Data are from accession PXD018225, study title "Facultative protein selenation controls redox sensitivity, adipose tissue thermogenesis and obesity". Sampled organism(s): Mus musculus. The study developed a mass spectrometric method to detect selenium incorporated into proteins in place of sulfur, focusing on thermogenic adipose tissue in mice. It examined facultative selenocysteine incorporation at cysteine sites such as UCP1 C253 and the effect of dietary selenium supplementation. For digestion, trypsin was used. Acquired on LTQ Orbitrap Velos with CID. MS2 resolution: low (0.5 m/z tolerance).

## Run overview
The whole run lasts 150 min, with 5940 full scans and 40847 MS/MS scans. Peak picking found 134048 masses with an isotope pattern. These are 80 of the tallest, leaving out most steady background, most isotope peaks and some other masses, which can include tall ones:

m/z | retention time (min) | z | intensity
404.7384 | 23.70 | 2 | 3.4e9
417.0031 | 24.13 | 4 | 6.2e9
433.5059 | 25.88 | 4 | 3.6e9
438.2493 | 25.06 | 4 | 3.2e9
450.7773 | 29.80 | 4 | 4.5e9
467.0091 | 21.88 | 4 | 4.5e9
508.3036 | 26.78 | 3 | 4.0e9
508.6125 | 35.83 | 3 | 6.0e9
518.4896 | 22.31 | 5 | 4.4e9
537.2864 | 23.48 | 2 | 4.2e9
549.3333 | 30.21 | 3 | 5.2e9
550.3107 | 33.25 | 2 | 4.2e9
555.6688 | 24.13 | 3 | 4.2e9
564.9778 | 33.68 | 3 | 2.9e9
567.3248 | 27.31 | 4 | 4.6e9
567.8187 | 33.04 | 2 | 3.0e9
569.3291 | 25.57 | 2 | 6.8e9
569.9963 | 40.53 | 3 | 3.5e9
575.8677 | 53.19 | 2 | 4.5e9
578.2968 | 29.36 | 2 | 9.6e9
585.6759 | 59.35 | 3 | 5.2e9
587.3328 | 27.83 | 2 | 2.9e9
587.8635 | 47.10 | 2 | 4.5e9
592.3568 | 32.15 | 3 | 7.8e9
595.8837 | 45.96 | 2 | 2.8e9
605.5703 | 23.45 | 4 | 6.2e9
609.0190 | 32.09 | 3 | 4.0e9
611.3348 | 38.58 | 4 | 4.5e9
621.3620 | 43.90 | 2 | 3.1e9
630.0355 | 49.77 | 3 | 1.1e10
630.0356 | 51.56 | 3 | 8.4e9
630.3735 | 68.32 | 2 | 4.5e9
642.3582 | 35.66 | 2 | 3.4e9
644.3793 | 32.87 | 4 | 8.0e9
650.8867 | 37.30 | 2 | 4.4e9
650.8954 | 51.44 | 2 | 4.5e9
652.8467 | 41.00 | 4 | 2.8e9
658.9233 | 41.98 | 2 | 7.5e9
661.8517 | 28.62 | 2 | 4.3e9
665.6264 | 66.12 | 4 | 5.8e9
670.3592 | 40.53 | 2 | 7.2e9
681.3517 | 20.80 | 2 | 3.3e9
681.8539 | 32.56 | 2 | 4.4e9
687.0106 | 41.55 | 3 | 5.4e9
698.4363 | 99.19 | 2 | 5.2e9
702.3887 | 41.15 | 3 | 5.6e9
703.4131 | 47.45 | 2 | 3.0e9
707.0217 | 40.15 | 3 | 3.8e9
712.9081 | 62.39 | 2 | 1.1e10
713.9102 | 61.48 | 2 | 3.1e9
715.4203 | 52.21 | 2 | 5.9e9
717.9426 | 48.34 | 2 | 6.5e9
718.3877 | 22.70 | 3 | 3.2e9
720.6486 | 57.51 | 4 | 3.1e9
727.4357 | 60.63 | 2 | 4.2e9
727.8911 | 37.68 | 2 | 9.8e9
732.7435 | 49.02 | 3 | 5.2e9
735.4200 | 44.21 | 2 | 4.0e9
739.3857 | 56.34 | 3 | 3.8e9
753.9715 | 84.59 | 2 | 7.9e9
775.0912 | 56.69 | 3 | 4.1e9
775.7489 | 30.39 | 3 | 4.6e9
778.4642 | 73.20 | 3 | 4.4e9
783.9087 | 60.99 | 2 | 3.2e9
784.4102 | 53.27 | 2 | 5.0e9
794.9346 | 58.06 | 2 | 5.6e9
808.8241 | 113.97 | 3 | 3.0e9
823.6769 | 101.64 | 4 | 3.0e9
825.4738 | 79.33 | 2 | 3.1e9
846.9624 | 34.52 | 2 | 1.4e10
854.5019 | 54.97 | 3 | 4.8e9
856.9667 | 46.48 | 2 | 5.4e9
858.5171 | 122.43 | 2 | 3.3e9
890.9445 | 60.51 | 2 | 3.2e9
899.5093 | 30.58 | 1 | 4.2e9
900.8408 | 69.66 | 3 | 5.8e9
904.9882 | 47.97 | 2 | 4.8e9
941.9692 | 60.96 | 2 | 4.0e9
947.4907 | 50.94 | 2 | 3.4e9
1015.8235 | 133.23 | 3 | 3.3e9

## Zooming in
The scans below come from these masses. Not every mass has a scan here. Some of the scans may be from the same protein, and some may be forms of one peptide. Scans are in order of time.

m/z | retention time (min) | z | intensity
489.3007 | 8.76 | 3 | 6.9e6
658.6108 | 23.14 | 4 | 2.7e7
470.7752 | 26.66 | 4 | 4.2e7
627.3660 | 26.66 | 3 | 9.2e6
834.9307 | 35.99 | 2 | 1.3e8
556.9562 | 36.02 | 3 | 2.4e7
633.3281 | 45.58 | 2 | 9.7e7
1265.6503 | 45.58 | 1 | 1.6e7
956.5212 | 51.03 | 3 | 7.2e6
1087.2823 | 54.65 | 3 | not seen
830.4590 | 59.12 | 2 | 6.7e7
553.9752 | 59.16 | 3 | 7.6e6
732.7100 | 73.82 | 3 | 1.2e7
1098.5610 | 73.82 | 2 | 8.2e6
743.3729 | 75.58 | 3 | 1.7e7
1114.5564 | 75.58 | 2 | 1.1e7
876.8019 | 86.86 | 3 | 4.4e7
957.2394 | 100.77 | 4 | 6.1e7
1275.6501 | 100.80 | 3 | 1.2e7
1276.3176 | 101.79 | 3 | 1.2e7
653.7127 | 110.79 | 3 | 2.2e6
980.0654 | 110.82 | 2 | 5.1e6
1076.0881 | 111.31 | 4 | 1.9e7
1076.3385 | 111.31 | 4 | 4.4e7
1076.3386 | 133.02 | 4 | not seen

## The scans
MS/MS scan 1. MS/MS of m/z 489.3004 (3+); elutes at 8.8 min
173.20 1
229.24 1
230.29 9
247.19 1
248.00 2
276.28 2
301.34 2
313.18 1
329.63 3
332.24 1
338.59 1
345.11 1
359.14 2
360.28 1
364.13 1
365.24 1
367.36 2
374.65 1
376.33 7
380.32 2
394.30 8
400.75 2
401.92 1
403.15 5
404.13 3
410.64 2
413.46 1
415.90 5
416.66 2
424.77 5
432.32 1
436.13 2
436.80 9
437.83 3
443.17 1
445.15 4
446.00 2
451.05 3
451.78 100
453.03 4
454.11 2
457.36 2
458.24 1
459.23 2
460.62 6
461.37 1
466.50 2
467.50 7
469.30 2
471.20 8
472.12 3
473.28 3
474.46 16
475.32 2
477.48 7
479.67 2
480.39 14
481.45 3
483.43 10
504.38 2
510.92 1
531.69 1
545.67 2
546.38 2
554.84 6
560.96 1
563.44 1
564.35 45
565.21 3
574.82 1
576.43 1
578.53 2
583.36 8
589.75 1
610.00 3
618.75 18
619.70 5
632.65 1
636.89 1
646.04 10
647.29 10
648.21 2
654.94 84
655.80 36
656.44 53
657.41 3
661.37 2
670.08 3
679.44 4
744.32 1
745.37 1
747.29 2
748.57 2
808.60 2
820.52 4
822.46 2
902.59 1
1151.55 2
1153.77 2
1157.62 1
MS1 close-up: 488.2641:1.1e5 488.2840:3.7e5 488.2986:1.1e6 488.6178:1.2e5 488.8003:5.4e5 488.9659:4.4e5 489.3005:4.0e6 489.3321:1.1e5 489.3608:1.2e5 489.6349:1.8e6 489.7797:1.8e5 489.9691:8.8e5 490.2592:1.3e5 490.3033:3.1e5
Interpreted peaks: 376.33 [y1], 394.30 [b3++], 451.78 [b4++], 477.48 [y2], 483.43 [p-H2O+++], 564.35 [y3], 565.21 [y3 M+1], 583.36 [y6++], 679.44 [y4]
Putative peptide: [TMT6plex]-AK[TMT6plex]EDSTK[TMT6plex]
Probability: 0.99
Competing matches: nothing close

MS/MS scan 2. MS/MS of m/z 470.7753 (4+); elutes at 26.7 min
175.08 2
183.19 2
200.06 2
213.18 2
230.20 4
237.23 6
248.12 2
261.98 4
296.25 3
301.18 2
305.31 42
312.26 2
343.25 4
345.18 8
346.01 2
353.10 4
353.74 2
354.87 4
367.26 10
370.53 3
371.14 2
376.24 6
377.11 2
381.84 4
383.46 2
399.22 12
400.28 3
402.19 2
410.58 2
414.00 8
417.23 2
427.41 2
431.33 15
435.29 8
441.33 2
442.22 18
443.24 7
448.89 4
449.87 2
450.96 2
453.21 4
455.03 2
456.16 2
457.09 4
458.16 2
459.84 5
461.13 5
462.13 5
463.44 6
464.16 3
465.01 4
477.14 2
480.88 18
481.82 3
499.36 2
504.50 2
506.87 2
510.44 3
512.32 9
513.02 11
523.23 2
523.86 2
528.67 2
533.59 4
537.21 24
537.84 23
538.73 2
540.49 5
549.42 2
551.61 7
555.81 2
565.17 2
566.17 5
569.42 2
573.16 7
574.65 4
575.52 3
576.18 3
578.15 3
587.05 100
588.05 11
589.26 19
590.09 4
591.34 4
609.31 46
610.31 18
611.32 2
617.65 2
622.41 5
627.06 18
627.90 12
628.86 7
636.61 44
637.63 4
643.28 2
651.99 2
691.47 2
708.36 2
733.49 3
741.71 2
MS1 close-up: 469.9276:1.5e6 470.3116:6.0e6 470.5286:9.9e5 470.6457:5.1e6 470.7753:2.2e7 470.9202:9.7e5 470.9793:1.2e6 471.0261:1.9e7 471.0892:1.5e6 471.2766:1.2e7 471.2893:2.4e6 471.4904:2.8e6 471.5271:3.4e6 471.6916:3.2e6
Interpreted peaks: 175.08 [y1], 305.31 [y5++], 345.18 [b1], 367.26 [b5++], 399.22 [y3], 400.28 [y3 M+1], 431.33 [b6++], 480.88 [b7++], 512.32 [y4], 513.02 [y14+++], 537.21 [b8++], 587.05 [b9++], 609.31 [y5], 610.31 [y5 M+1], 636.61 [b10++], 708.36 [y6]
Putative peptide: [TMT6plex]-DGPPHQVLVVPLHSR
Probability: 0.99
Competing matches: nothing close

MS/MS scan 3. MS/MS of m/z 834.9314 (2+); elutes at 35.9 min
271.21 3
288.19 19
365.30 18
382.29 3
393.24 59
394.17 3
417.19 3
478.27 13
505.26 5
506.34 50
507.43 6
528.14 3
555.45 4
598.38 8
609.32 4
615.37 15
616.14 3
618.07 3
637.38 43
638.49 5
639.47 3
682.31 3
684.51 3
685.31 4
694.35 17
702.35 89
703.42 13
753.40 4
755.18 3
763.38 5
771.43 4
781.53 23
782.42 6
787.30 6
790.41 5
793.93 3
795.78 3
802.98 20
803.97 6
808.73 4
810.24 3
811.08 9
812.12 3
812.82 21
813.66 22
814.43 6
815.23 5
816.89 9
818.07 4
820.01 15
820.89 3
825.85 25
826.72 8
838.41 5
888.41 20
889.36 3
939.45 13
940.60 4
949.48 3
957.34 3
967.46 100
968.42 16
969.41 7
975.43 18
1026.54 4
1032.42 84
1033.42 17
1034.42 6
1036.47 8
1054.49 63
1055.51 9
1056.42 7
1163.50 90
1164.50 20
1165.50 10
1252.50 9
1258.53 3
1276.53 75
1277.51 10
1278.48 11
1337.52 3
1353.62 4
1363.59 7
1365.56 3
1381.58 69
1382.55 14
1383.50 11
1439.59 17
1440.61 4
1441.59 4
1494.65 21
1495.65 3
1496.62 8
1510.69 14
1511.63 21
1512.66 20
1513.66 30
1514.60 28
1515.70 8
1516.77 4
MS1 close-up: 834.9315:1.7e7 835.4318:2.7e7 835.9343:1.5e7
Interpreted peaks: 271.21 [y2-NH3], 288.19 [y2], 365.30 [a1], 393.24 [b1], 394.17 [b1 M+1], 417.19 [y3], 478.27 [a2], 506.34 [b2], 507.43 [b2 M+1], 598.38 [y5-NH3], 609.32 [a3], 615.37 [y5], 637.38 [b3], 638.49 [b3 M+1], 685.31 [y6-NH3], 694.35 [b4], 702.35 [y6], 703.42 [y6 M+1], 753.40 [a5], 763.38 [b5-H2O], 781.53 [b5], 782.42 [b5 M+1], 825.85 [p-H2O++], 838.41 [b6], 888.41 [y8], 889.36 [y8 M+1], 939.45 [a7], 949.48 [b7-H2O], 967.46 [b7], 968.42 [b7 M+1], 975.43 [y9], 1026.54 [a8], 1032.42 [y10], 1033.42 [y10 M+1], 1036.47 [b8-H2O], 1054.49 [b8], 1055.51 [b8 M+1], 1163.50 [y11], 1164.50 [y11 M+1], 1252.50 [b10], 1258.53 [y12-H2O], 1276.53 [y12], 1277.51 [y12 M+1], 1353.62 [a11], 1363.59 [b11-H2O], 1381.58 [b11], 1382.55 [b11 M+1], 1494.65 [b12], 1495.65 [b12 M+1]
Putative peptide: [TMT6plex]-YIMGSGESPTELR
Probability: 0.99
Competing matches: nothing close

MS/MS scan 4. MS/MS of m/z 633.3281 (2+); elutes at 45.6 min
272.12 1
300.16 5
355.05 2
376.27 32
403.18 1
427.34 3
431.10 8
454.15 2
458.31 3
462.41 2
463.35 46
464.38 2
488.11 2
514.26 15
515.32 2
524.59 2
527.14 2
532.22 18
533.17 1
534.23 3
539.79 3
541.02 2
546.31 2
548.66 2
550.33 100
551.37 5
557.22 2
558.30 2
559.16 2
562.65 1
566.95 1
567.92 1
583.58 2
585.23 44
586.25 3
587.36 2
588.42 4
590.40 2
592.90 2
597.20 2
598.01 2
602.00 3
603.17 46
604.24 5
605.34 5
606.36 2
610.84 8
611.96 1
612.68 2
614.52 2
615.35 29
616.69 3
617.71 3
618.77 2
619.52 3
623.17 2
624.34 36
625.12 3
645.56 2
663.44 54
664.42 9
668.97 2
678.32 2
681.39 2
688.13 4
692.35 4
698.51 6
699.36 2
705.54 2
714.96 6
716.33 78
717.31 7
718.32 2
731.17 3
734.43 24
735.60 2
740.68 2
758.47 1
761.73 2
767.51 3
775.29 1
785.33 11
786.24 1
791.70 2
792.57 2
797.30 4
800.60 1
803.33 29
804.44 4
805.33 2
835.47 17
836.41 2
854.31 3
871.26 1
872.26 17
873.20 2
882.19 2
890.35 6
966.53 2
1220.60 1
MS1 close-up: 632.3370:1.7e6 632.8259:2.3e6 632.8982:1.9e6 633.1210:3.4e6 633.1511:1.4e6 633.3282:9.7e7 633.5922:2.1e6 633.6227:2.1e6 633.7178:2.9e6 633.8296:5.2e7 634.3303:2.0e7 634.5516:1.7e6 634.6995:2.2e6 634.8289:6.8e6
Interpreted peaks: 300.16 [b2], 376.27 [y1], 431.10 [b3], 463.35 [y2], 464.38 [y2 M+1], 514.26 [b4-H2O], 515.32 [b4-H2O M+1], 532.22 [b4], 533.17 [b4 M+1], 550.33 [y3], 551.37 [y3 M+1], 585.23 [b5-H2O], 586.25 [b5-H2O M+1], 603.17 [b5], 604.24 [b5 M+1], 624.34 [p-H2O++], 663.44 [y4], 664.42 [y4 M+1], 716.33 [b6], 717.31 [b6 M+1], 734.43 [y5], 735.60 [y5 M+1], 785.33 [b7-H2O], 786.24 [b7-H2O M+1], 803.33 [b7], 804.44 [b7 M+1], 835.47 [y6], 836.41 [y6 M+1], 872.26 [b8-H2O], 873.20 [b8-H2O M+1], 890.35 [b8], 966.53 [y7]
Putative peptide: C[Nethylmaleimide]AMTALSSK[TMT6plex]
Probability: 0.99
Competing matches: nothing close

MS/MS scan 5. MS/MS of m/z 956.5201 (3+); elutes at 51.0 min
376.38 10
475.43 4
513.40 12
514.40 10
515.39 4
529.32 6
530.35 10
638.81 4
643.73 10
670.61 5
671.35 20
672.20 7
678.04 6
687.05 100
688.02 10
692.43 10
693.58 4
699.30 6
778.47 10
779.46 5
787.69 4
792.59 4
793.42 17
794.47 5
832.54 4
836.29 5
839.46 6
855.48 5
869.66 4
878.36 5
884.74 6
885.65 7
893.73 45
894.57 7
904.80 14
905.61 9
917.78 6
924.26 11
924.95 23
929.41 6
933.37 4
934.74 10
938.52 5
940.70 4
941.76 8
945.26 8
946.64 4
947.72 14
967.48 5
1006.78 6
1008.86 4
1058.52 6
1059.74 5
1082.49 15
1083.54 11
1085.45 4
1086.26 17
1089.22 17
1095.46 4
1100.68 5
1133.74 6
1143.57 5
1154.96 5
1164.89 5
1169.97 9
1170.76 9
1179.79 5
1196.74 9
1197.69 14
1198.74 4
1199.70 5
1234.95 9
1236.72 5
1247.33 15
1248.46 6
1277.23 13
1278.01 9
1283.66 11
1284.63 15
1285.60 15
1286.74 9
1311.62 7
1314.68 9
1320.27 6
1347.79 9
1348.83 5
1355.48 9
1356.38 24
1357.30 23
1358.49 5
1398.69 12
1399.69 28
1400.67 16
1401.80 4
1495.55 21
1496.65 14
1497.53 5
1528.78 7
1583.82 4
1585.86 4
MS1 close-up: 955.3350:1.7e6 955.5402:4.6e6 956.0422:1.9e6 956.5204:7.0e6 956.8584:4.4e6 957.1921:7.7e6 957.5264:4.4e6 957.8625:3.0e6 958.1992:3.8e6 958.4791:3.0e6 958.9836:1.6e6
Interpreted peaks: 376.38 [y1], 529.32 [b3], 530.35 [y5++], 687.05 [y8++], 692.43 [b4], 693.58 [b4 M+1], 793.42 [y10++], 832.54 [y3], 839.46 [b5], 893.73 [y12++], 904.80 [b14++], 946.64 [y4], 967.48 [b6], 1082.49 [b7], 1083.54 [b7 M+1], 1169.97 [y16++], 1234.95 [y17++], 1283.66 [b9], 1284.63 [y18++], 1285.60 [y7], 1286.74 [y7 M+1], 1495.55 [b11], 1496.65 [b11 M+1]
Putative peptide: [TMT6plex]-AVEYFQDNSPDSPELNK[TMT6plex]VK[TMT6plex]
Probability: 0.99
Competing matches: nothing close

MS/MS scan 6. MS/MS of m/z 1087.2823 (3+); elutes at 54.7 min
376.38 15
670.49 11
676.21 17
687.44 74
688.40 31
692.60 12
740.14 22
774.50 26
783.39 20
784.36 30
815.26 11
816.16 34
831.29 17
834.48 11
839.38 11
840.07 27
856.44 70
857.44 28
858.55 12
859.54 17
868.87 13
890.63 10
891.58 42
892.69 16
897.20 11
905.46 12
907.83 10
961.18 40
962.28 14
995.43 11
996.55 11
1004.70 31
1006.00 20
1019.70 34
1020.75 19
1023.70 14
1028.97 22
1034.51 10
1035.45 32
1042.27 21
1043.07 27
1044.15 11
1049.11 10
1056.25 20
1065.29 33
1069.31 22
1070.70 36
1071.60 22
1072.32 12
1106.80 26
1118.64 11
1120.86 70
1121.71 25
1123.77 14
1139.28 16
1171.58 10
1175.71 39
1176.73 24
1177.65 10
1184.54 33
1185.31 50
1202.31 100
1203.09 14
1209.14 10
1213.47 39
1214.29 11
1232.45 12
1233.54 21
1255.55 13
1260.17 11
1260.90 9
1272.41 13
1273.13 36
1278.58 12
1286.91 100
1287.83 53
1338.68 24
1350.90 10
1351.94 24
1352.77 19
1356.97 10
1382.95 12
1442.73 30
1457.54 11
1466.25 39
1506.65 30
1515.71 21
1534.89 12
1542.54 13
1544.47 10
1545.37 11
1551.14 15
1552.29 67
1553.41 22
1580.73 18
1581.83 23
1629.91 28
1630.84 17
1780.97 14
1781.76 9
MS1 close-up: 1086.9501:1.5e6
Interpreted peaks: 376.38 [y1], 687.44 [y4], 688.40 [y4 M+1], 740.14 [b10++], 783.39 [b11++], 834.48 [y5], 840.07 [b12++], 856.44 [b7], 857.44 [b7 M+1], 859.54 [b13-H2O++], 891.58 [y6], 892.69 [y6 M+1], 897.20 [b14++], 1019.70 [y7], 1020.75 [y7 M+1], 1043.07 [b16++], 1118.64 [y8], 1120.86 [b18++], 1175.71 [y9], 1176.73 [y9 M+1], 1185.31 [b19++], 1213.47 [b20++], 1260.17 [y19++], 1286.91 [b21++ or y20-H2O++], 1338.68 [y10], 1350.90 [b9], 1442.73 [b24++], 1466.25 [y24++], 1581.83 [y13]
Putative peptide: [TMT6plex]-VGAVNADK[TMT6plex]HQSLGGQ[Deamidated]YGVQGFPTIK[TMT6plex]
Probability: 0.45
Competing matches: [TMT6plex]-VGAVNADK[TMT6plex]HQSLGGQYGVQGFPTIK[TMT6plex] picked at isotope +1 [0.35]; [TMT6plex]-VGAVN[Deamidated]ADK[TMT6plex]HQSLGGQYGVQGFPTIK[TMT6plex] [0.05]; [TMT6plex]-VGAVNADK[TMT6plex]HQ[Deamidated]SLGGQYGVQGFPTIK[TMT6plex] [0.05]

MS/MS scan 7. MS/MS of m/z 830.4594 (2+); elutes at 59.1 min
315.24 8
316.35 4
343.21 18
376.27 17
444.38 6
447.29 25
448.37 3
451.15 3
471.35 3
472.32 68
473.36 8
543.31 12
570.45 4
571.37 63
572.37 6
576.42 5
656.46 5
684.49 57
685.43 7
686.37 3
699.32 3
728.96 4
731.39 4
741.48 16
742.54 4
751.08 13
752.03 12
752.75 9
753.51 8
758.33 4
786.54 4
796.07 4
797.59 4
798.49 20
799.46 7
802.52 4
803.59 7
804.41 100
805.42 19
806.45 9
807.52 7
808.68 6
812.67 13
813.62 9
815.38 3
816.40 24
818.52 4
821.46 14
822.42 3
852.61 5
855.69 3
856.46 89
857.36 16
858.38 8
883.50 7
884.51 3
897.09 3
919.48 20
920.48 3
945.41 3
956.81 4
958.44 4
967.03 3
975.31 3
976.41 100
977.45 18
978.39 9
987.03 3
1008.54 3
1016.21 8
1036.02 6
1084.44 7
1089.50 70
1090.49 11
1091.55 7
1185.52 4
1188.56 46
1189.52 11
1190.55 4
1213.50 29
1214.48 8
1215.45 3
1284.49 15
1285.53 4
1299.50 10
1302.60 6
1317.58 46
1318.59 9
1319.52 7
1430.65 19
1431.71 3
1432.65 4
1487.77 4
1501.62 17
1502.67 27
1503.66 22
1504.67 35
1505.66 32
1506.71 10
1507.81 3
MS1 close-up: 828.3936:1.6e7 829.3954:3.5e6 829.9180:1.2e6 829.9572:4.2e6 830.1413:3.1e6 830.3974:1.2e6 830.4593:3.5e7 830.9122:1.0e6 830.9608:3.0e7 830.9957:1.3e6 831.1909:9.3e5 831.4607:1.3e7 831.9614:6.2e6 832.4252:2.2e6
Interpreted peaks: 315.24 [a1], 343.21 [b1], 376.27 [y1], 444.38 [a2], 447.29 [y2], 448.37 [y2 M+1], 472.32 [b2], 473.36 [b2 M+1], 543.31 [a3], 571.37 [b3], 572.37 [b3 M+1], 576.42 [y3], 656.46 [a4], 684.49 [b4], 685.43 [b4 M+1], 741.48 [b5], 742.54 [b5 M+1], 804.41 [y4], 805.42 [y4 M+1], 821.46 [p-H2O++], 856.46 [b6], 857.36 [b6 M+1], 919.48 [y5], 920.48 [y5 M+1], 958.44 [y6-H2O], 976.41 [y6], 977.45 [y6 M+1], 1084.44 [b7], 1089.50 [y7], 1090.49 [y7 M+1], 1185.52 [a8], 1188.56 [y8], 1189.52 [y8 M+1], 1213.50 [b8], 1214.48 [b8 M+1], 1284.49 [b9], 1285.53 [b9 M+1], 1317.58 [y9], 1318.59 [y9 M+1]
Putative peptide: [TMT6plex]-IEVIGDC[Nethylmaleimide]EAK[TMT6plex]
Probability: 0.99
Competing matches: nothing close

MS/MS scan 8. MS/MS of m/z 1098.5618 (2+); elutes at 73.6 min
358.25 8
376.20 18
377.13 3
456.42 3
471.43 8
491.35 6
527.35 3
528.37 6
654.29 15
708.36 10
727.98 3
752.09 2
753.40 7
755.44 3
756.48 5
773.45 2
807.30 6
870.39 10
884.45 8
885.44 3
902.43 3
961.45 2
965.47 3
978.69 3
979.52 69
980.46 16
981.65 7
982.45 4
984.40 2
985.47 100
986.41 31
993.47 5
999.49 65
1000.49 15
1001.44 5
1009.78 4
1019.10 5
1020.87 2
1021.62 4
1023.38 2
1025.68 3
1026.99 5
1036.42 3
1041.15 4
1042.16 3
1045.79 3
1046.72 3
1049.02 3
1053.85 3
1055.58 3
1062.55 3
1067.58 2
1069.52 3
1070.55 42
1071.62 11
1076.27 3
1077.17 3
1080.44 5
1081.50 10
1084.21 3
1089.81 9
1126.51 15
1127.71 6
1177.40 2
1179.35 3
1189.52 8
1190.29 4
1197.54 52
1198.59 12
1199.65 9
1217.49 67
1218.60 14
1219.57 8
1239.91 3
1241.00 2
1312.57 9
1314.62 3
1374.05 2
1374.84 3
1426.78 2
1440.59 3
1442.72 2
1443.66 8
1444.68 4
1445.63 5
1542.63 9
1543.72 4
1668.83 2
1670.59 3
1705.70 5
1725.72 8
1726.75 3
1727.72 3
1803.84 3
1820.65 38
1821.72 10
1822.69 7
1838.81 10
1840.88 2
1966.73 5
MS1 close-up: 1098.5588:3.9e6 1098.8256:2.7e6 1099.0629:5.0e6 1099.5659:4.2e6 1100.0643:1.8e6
Interpreted peaks: 376.20 [y1], 377.13 [y1 M+1], 491.35 [y2], 528.37 [b3], 654.29 [y3], 753.40 [y4], 884.45 [b5], 885.44 [b5 M+1], 961.45 [y6-H2O], 979.52 [y6], 980.46 [y6 M+1], 999.49 [b6], 1000.49 [b6 M+1], 1070.55 [b7], 1071.62 [b7 M+1], 1089.81 [p-H2O++], 1126.51 [y7], 1127.71 [y7 M+1], 1189.52 [a8], 1197.54 [y8], 1198.59 [y8 M+1], 1217.49 [b8], 1218.60 [b8 M+1], 1312.57 [y9], 1314.62 [b9], 1440.59 [y10], 1443.66 [b10], 1444.68 [b10 M+1], 1542.63 [b11], 1543.72 [b11 M+1], 1668.83 [y11], 1705.70 [b12], 1725.72 [y12], 1726.75 [y12 M+1], 1820.65 [b13], 1821.72 [b13 M+1], 1838.81 [y13]
Putative peptide: [TMT6plex]-QLGC[Nethylmaleimide]QDAFPEVYDK[TMT6plex]
Probability: 0.99
Competing matches: nothing close

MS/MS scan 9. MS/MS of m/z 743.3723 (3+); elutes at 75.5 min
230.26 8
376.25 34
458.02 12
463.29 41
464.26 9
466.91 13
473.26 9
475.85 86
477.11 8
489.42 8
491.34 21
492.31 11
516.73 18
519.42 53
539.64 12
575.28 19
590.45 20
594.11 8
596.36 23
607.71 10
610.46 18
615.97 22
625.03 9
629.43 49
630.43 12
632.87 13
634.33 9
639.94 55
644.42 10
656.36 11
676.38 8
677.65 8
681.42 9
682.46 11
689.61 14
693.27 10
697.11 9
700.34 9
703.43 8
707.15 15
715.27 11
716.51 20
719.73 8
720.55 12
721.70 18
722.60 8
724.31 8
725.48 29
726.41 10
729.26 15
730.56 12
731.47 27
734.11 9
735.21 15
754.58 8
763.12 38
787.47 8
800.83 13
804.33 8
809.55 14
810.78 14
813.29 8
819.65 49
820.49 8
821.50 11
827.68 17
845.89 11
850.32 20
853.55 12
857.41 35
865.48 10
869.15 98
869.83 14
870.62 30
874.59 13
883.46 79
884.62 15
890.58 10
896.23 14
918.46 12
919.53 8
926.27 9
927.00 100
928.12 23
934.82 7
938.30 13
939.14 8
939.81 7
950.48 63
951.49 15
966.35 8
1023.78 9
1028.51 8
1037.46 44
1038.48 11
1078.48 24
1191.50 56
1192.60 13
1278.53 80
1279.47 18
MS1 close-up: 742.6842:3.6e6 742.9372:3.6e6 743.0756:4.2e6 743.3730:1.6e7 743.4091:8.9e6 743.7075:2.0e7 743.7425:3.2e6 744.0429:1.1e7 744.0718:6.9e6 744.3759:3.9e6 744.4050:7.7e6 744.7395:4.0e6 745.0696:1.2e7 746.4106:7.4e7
Interpreted peaks: 376.25 [y1], 463.29 [y2], 464.26 [y2 M+1], 475.85 [y6++], 519.42 [y7++], 539.64 [b7++], 596.36 [b8++], 610.46 [y3], 634.33 [b4], 639.94 [b9++], 703.43 [b5-H2O], 725.48 [y4], 726.41 [y4 M+1], 754.58 [y10++], 850.32 [b6], 853.55 [y5 or y13-NH3++], 883.46 [b13++], 927.00 [b14++], 950.48 [y6], 951.49 [y6 M+1], 1037.46 [y7], 1038.48 [y7 M+1], 1078.48 [b7], 1191.50 [b8], 1192.60 [b8 M+1], 1278.53 [b9], 1279.47 [b9 M+1]
Putative peptide: [TMT6plex]-EFGASEC[Nethylmaleimide]ISPQDFSK[TMT6plex]
Probability: 0.99
Competing matches: nothing close

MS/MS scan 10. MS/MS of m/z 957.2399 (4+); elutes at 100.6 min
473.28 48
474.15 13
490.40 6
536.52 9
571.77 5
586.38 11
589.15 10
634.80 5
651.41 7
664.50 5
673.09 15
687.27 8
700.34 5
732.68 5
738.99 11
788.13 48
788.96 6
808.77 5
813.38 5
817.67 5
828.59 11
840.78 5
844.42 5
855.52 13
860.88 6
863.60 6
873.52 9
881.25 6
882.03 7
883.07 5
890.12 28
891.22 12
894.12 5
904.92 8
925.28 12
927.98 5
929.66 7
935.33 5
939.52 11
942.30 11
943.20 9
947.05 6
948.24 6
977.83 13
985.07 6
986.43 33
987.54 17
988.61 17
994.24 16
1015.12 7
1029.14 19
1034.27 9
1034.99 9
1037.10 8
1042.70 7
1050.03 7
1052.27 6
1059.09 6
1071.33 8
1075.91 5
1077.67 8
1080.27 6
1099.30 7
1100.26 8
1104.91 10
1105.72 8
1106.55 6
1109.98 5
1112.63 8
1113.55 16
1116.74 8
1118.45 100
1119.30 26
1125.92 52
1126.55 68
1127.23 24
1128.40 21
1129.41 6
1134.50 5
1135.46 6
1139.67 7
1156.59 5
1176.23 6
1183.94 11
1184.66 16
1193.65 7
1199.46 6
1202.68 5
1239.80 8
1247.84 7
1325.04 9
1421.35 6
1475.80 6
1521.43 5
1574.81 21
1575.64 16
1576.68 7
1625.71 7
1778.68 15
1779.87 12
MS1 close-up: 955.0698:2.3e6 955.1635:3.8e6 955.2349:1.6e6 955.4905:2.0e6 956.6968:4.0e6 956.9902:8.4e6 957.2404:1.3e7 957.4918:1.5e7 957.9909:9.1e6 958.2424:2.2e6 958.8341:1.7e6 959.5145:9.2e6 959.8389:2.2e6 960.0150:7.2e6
Interpreted peaks: 473.28 [y2], 474.15 [y2 M+1], 586.38 [b3], 687.27 [y4], 788.13 [b13++], 855.52 [b6], 986.43 [b7], 987.54 [b7 M+1], 1113.55 [b21++], 1126.55 [y21++], 1475.80 [b12], 1574.81 [b13], 1575.64 [b13 M+1]
Putative peptide: [TMT6plex]-IQDVGLMPMGGM[Oxidation]VPGPVSAAAPASEAAEEEDVPK[TMT6plex] picked at isotope +1
Probability: 0.35
Competing matches: [TMT6plex]-IQDVGLMPM[Oxidation]GGMVPGPVSAAAPASEAAEEEDVPK[TMT6plex] picked at isotope +1 [0.35]; [TMT6plex]-IQDVGLMP[Oxidation]MGGMVPGPVSAAAPASEAAEEEDVPK[TMT6plex] picked at isotope +1 [0.10]; [TMT6plex]-IQDVGLM[Oxidation]PMGGMVPGPVSAAAPASEAAEEEDVPK[TMT6plex] picked at isotope +1 [0.05]
Too few site-determining ions to place the modification firmly.

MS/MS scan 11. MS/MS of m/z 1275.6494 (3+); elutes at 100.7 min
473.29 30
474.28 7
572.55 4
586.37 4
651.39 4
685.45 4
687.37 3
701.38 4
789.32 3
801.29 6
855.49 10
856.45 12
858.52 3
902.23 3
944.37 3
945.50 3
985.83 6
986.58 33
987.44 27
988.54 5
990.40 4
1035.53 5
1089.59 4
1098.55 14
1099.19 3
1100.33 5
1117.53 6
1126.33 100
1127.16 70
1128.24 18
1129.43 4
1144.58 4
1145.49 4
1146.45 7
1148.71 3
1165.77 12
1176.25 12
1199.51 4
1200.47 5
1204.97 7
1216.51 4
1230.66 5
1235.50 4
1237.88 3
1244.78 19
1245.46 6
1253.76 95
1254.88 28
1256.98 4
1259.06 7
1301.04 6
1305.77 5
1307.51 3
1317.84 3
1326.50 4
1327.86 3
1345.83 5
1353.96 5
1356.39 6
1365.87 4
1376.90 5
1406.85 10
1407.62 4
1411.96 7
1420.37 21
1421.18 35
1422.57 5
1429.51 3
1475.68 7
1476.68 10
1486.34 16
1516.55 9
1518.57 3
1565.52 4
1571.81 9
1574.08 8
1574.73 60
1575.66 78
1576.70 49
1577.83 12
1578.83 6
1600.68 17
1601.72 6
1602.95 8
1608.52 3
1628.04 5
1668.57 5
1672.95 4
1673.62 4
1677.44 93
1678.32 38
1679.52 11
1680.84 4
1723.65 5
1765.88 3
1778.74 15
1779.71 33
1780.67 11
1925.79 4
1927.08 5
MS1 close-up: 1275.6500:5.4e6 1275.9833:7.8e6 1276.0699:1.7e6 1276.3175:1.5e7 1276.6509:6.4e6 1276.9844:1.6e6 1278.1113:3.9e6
Interpreted peaks: 473.29 [y2], 474.28 [y2 M+1], 572.55 [y3], 586.37 [b3], 685.45 [b4], 687.37 [y4], 855.49 [b6], 986.58 [b7], 1126.33 [y21++], 1216.51 [y9], 1230.66 [b9], 1420.37 [y27++], 1475.68 [b12], 1476.68 [y28-H2O++], 1574.73 [b13], 1600.68 [y13], 1601.72 [y13 M+1]
Putative peptide: [TMT6plex]-IQDVGLMPM[Oxidation]GGMVPGPVSAAAPASEAAEEEDVPK[TMT6plex]
Probability: 0.70
Competing matches: [TMT6plex]-IQDVGLMPMGGM[Oxidation]VPGPVSAAAPASEAAEEEDVPK[TMT6plex] [0.15]
Too few site-determining ions to place the modification firmly.

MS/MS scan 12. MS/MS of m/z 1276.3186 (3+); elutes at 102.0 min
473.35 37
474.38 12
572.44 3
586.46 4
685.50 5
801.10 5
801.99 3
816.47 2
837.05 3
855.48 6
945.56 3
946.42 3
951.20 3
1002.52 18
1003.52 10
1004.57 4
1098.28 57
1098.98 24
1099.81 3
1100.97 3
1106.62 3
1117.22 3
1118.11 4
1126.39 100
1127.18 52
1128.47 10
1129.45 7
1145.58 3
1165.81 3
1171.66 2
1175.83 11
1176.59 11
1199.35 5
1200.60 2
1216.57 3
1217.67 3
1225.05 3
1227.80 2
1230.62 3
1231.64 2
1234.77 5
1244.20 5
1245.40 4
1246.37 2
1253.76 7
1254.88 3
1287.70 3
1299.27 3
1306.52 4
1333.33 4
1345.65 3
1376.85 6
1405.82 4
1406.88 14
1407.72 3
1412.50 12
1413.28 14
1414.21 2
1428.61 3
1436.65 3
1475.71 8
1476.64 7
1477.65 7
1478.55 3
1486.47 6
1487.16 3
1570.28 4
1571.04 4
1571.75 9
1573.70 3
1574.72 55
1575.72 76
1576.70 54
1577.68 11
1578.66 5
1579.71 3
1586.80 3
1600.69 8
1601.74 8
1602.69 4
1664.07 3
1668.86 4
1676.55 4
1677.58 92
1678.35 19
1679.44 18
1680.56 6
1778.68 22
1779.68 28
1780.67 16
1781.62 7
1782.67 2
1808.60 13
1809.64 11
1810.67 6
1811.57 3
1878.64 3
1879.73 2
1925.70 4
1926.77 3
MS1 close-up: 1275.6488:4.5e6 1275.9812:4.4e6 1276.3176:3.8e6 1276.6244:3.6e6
Interpreted peaks: 473.35 [y2], 474.38 [y2 M+1], 572.44 [y3], 586.46 [b3], 685.50 [b4], 816.47 [y5], 855.48 [b6], 945.56 [y6], 951.20 [y17++], 1002.52 [b7], 1003.52 [b7 M+1], 1126.39 [y21++], 1128.47 [y8-NH3], 1129.45 [y8-NH3 M+1], 1145.58 [y8], 1175.83 [y22++], 1216.57 [y9], 1217.67 [y9 M+1], 1230.62 [b9], 1287.70 [b10], 1345.65 [y10], 1412.50 [y27++], 1475.71 [b12], 1476.64 [b12 M+1], 1574.72 [b13], 1600.69 [y13], 1601.74 [y13 M+1]
Putative peptide: [TMT6plex]-IQDVGLM[Oxidation]PMGGMVPGPVSAAAPASEAAEEEDVPK[TMT6plex] picked at isotope +2
Probability: 0.98
Competing matches: nothing close

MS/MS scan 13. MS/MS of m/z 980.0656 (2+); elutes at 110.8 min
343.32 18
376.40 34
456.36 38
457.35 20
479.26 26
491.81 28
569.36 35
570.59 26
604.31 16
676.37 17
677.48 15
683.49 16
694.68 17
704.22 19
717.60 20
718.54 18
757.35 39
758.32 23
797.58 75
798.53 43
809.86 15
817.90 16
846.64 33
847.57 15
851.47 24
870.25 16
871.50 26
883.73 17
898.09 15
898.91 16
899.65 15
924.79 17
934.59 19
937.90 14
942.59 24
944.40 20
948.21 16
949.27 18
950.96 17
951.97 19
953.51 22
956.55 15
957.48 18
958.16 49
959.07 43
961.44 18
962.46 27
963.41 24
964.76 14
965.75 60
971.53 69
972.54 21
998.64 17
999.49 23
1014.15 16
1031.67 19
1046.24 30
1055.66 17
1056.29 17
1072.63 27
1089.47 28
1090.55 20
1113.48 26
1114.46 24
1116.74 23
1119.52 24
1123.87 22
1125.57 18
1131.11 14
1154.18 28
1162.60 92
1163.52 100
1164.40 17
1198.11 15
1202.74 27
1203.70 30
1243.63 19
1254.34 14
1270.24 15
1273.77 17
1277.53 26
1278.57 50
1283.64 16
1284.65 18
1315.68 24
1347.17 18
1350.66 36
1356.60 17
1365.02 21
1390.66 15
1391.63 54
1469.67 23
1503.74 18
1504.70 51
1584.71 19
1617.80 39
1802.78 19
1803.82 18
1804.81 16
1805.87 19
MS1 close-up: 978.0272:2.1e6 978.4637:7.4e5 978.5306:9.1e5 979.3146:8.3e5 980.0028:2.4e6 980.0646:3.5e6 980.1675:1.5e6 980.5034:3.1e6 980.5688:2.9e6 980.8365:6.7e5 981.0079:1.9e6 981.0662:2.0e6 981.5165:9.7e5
Interpreted peaks: 343.32 [b1], 456.36 [b2], 569.36 [b3], 676.37 [y6], 797.58 [b5], 798.53 [b5 M+1], 971.53 [p-H2O++], 1162.60 [y10], 1277.53 [y11], 1283.64 [b9], 1390.66 [y12], 1503.74 [y13]
Putative peptide: [TMT6plex]-LLLLDTQQESGMLLR
Probability: 0.90
Competing matches: nothing close

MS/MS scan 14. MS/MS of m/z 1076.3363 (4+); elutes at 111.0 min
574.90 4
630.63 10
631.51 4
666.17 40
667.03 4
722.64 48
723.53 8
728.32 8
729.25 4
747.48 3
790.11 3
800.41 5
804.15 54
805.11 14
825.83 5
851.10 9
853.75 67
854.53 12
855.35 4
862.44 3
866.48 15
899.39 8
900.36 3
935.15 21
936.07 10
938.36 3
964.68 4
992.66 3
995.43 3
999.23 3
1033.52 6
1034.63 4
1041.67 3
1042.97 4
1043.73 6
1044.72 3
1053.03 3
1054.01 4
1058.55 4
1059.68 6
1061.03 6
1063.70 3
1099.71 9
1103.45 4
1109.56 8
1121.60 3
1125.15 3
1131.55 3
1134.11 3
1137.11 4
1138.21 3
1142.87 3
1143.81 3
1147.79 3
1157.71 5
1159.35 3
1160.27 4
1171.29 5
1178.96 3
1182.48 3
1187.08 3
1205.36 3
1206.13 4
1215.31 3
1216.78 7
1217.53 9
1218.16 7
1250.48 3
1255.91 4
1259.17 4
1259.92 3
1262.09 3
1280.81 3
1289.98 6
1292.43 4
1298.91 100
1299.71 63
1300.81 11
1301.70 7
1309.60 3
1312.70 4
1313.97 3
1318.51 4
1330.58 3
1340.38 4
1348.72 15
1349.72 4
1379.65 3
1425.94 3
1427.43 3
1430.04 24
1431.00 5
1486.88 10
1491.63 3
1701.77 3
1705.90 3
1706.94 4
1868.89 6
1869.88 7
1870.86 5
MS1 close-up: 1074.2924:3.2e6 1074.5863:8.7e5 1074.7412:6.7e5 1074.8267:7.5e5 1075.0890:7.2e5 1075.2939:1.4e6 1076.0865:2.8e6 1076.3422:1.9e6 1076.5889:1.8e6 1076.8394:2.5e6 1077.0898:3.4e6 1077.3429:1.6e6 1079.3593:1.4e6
Interpreted peaks: 666.17 [y12++ or b9++], 747.48 [y7], 804.15 [y23-H2O+++ or b11++], 851.10 [y16++], 853.75 [b12++], 862.44 [y8], 866.48 [y25+++], 935.15 [y18++], 992.66 [y19++], 1099.71 [y21++], 1160.27 [b18++], 1217.53 [b19++], 1298.91 [y25++], 1312.70 [y12-H2O], 1330.58 [y12], 1430.04 [y27++], 1706.94 [b12], 1868.89 [y18], 1869.88 [y18 M+1]
Putative peptide: [TMT6plex]-K[TMT6plex]GSITSVQ[Deamidated]AIYVPADDLTDPAPATTFAHLDATTVLSR
Probability: 0.30
Competing matches: nothing close

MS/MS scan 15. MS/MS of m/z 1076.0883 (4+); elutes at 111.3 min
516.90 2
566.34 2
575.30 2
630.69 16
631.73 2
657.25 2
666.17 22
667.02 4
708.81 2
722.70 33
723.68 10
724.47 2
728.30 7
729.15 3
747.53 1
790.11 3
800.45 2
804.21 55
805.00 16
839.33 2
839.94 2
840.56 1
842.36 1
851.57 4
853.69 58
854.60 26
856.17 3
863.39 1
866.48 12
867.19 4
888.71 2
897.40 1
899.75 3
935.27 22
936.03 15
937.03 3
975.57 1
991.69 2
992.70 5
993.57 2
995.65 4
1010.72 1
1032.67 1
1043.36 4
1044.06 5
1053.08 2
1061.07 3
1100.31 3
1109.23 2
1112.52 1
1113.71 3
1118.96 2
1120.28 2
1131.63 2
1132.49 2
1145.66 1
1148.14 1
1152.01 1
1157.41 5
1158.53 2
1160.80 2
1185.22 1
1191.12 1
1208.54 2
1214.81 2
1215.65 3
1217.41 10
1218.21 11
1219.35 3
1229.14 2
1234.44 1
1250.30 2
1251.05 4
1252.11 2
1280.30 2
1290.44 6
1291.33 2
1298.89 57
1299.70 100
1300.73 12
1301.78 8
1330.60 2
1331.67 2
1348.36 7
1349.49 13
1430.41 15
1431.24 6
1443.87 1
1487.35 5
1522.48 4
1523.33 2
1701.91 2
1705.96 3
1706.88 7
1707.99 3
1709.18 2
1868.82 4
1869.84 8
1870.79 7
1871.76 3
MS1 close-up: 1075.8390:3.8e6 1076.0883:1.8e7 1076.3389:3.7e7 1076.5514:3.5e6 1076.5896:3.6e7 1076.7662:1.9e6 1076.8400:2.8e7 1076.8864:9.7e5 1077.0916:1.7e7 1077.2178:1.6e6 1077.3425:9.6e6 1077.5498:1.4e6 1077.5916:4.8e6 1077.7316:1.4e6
Interpreted peaks: 516.90 [b6++], 630.69 [b8++], 666.17 [b9++ or y12++], 722.70 [b10++], 804.21 [b11++], 853.69 [b12++], 866.48 [y25+++], 935.27 [y18++], 992.70 [y19++], 1109.23 [b17++], 1157.41 [y22++], 1217.41 [b19++], 1298.89 [y25++], 1348.36 [y26++], 1349.49 [b22++], 1705.96 [b12], 1868.82 [y18]
Putative peptide: [TMT6plex]-K[TMT6plex]GSITSVQAIYVPADDLTDPAPATTFAHLDATTVLSR
Probability: 0.99
Competing matches: nothing close

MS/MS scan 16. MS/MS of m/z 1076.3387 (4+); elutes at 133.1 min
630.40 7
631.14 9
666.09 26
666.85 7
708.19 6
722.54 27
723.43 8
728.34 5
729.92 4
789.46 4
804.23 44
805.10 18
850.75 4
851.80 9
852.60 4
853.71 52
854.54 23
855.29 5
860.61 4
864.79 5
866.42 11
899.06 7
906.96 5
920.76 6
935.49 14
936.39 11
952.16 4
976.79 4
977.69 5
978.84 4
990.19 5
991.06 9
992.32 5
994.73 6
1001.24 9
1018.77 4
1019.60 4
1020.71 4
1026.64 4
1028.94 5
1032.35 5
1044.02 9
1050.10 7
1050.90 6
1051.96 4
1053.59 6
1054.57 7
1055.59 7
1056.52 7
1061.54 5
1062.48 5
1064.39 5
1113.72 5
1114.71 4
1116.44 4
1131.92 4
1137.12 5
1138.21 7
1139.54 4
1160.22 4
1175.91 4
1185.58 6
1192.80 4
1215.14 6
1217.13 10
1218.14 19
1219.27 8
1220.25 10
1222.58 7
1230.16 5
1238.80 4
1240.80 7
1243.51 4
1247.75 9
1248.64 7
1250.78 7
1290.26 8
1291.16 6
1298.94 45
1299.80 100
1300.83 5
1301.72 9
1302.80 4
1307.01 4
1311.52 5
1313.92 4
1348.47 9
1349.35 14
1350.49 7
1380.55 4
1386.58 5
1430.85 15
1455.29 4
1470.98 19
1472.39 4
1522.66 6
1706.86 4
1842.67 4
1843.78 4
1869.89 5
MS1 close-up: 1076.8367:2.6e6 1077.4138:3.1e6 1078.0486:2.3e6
Interpreted peaks: 666.09 [b9++ or y12++], 722.54 [b10++], 804.23 [b11++], 853.71 [b12++], 866.42 [y25+++], 935.49 [y18++], 1217.13 [b19++], 1220.25 [y35+++], 1298.94 [y25++], 1348.47 [y26++]
Putative peptide: [TMT6plex]-K[TMT6plex]GSITSVQAIYVPADDLTDPAPATTFAHLDATTVLSR picked at isotope +1
Probability: 0.50
Competing matches: [TMT6plex]-K[TMT6plex]GSITSVQAIYVPADDLTDPAPATTFAHLDATTVLSR[Deamidated] [0.25]
A deamidated peptide is hard to tell from a heavier isotope of the unmodified one.

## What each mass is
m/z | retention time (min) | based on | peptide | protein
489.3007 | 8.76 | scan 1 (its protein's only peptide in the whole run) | [TMT6plex]-AK[TMT6plex]EDSTK[TMT6plex] | Timm21 (rests on one peptide)
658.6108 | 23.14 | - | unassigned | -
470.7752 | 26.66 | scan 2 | [TMT6plex]-DGPPHQVLVVPLHSR | Tsr1
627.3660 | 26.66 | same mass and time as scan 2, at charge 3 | [TMT6plex]-DGPPHQVLVVPLHSR | Tsr1
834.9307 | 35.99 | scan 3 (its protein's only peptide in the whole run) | [TMT6plex]-YIMGSGESPTELR | Gtpbp6 (rests on one peptide)
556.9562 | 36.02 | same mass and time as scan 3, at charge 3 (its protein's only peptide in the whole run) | [TMT6plex]-YIMGSGESPTELR | Gtpbp6 (rests on one peptide)
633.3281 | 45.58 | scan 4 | C[Nethylmaleimide]AMTALSSK[TMT6plex] | Cct7
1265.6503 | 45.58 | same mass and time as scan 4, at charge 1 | C[Nethylmaleimide]AMTALSSK[TMT6plex] | Cct7
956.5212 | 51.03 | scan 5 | [TMT6plex]-AVEYFQDNSPDSPELNK[TMT6plex]VK[TMT6plex] | Exoc7
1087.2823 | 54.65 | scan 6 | [TMT6plex]-VGAVNADK[TMT6plex]HQSLGGQ[Deamidated]YGVQGFPTIK[TMT6plex] (modification uncertain) | Pdia6
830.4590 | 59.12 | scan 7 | [TMT6plex]-IEVIGDC[Nethylmaleimide]EAK[TMT6plex] | Nars2
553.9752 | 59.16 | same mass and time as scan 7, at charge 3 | [TMT6plex]-IEVIGDC[Nethylmaleimide]EAK[TMT6plex] | Nars2
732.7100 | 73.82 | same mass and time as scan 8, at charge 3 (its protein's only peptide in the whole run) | [TMT6plex]-QLGC[Nethylmaleimide]QDAFPEVYDK[TMT6plex] | Dhcr24 (rests on one peptide)
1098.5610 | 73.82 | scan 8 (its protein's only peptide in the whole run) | [TMT6plex]-QLGC[Nethylmaleimide]QDAFPEVYDK[TMT6plex] | Dhcr24 (rests on one peptide)
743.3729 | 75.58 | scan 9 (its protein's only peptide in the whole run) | [TMT6plex]-EFGASEC[Nethylmaleimide]ISPQDFSK[TMT6plex] | Adh5 (rests on one peptide)
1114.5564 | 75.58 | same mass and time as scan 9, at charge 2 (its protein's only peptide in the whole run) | [TMT6plex]-EFGASEC[Nethylmaleimide]ISPQDFSK[TMT6plex] | Adh5 (rests on one peptide)
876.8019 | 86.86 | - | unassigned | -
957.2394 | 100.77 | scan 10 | [TMT6plex]-IQDVGLMPMGGM[Oxidation]VPGPVSAAAPASEAAEEEDVPK[TMT6plex] picked at isotope +1 (site uncertain) | Mrpl12
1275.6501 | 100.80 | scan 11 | [TMT6plex]-IQDVGLMPM[Oxidation]GGMVPGPVSAAAPASEAAEEEDVPK[TMT6plex] (site uncertain) | Mrpl12
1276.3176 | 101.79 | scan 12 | [TMT6plex]-IQDVGLM[Oxidation]PMGGMVPGPVSAAAPASEAAEEEDVPK[TMT6plex] picked at isotope +2 | Mrpl12
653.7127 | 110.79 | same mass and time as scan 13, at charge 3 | [TMT6plex]-LLLLDTQQESGMLLR | Tsr1
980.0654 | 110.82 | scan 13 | [TMT6plex]-LLLLDTQQESGMLLR | Tsr1
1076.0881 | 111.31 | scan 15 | [TMT6plex]-K[TMT6plex]GSITSVQAIYVPADDLTDPAPATTFAHLDATTVLSR | Atp5f1b
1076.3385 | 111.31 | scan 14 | [TMT6plex]-K[TMT6plex]GSITSVQ[Deamidated]AIYVPADDLTDPAPATTFAHLDATTVLSR (only a guess) | Atp5f1b, if the peptide is right
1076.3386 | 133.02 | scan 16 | [TMT6plex]-K[TMT6plex]GSITSVQAIYVPADDLTDPAPATTFAHLDATTVLSR picked at isotope +1 (uncertain) | Atp5f1b, if the peptide is right

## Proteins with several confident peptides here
- Scans 2 and 13: 2 peptides of Pre-rRNA-processing protein TSR1 homolog (Tsr1, Q5SWD9). These scans cover residues 79-93 and 220-234 of its 803 residues.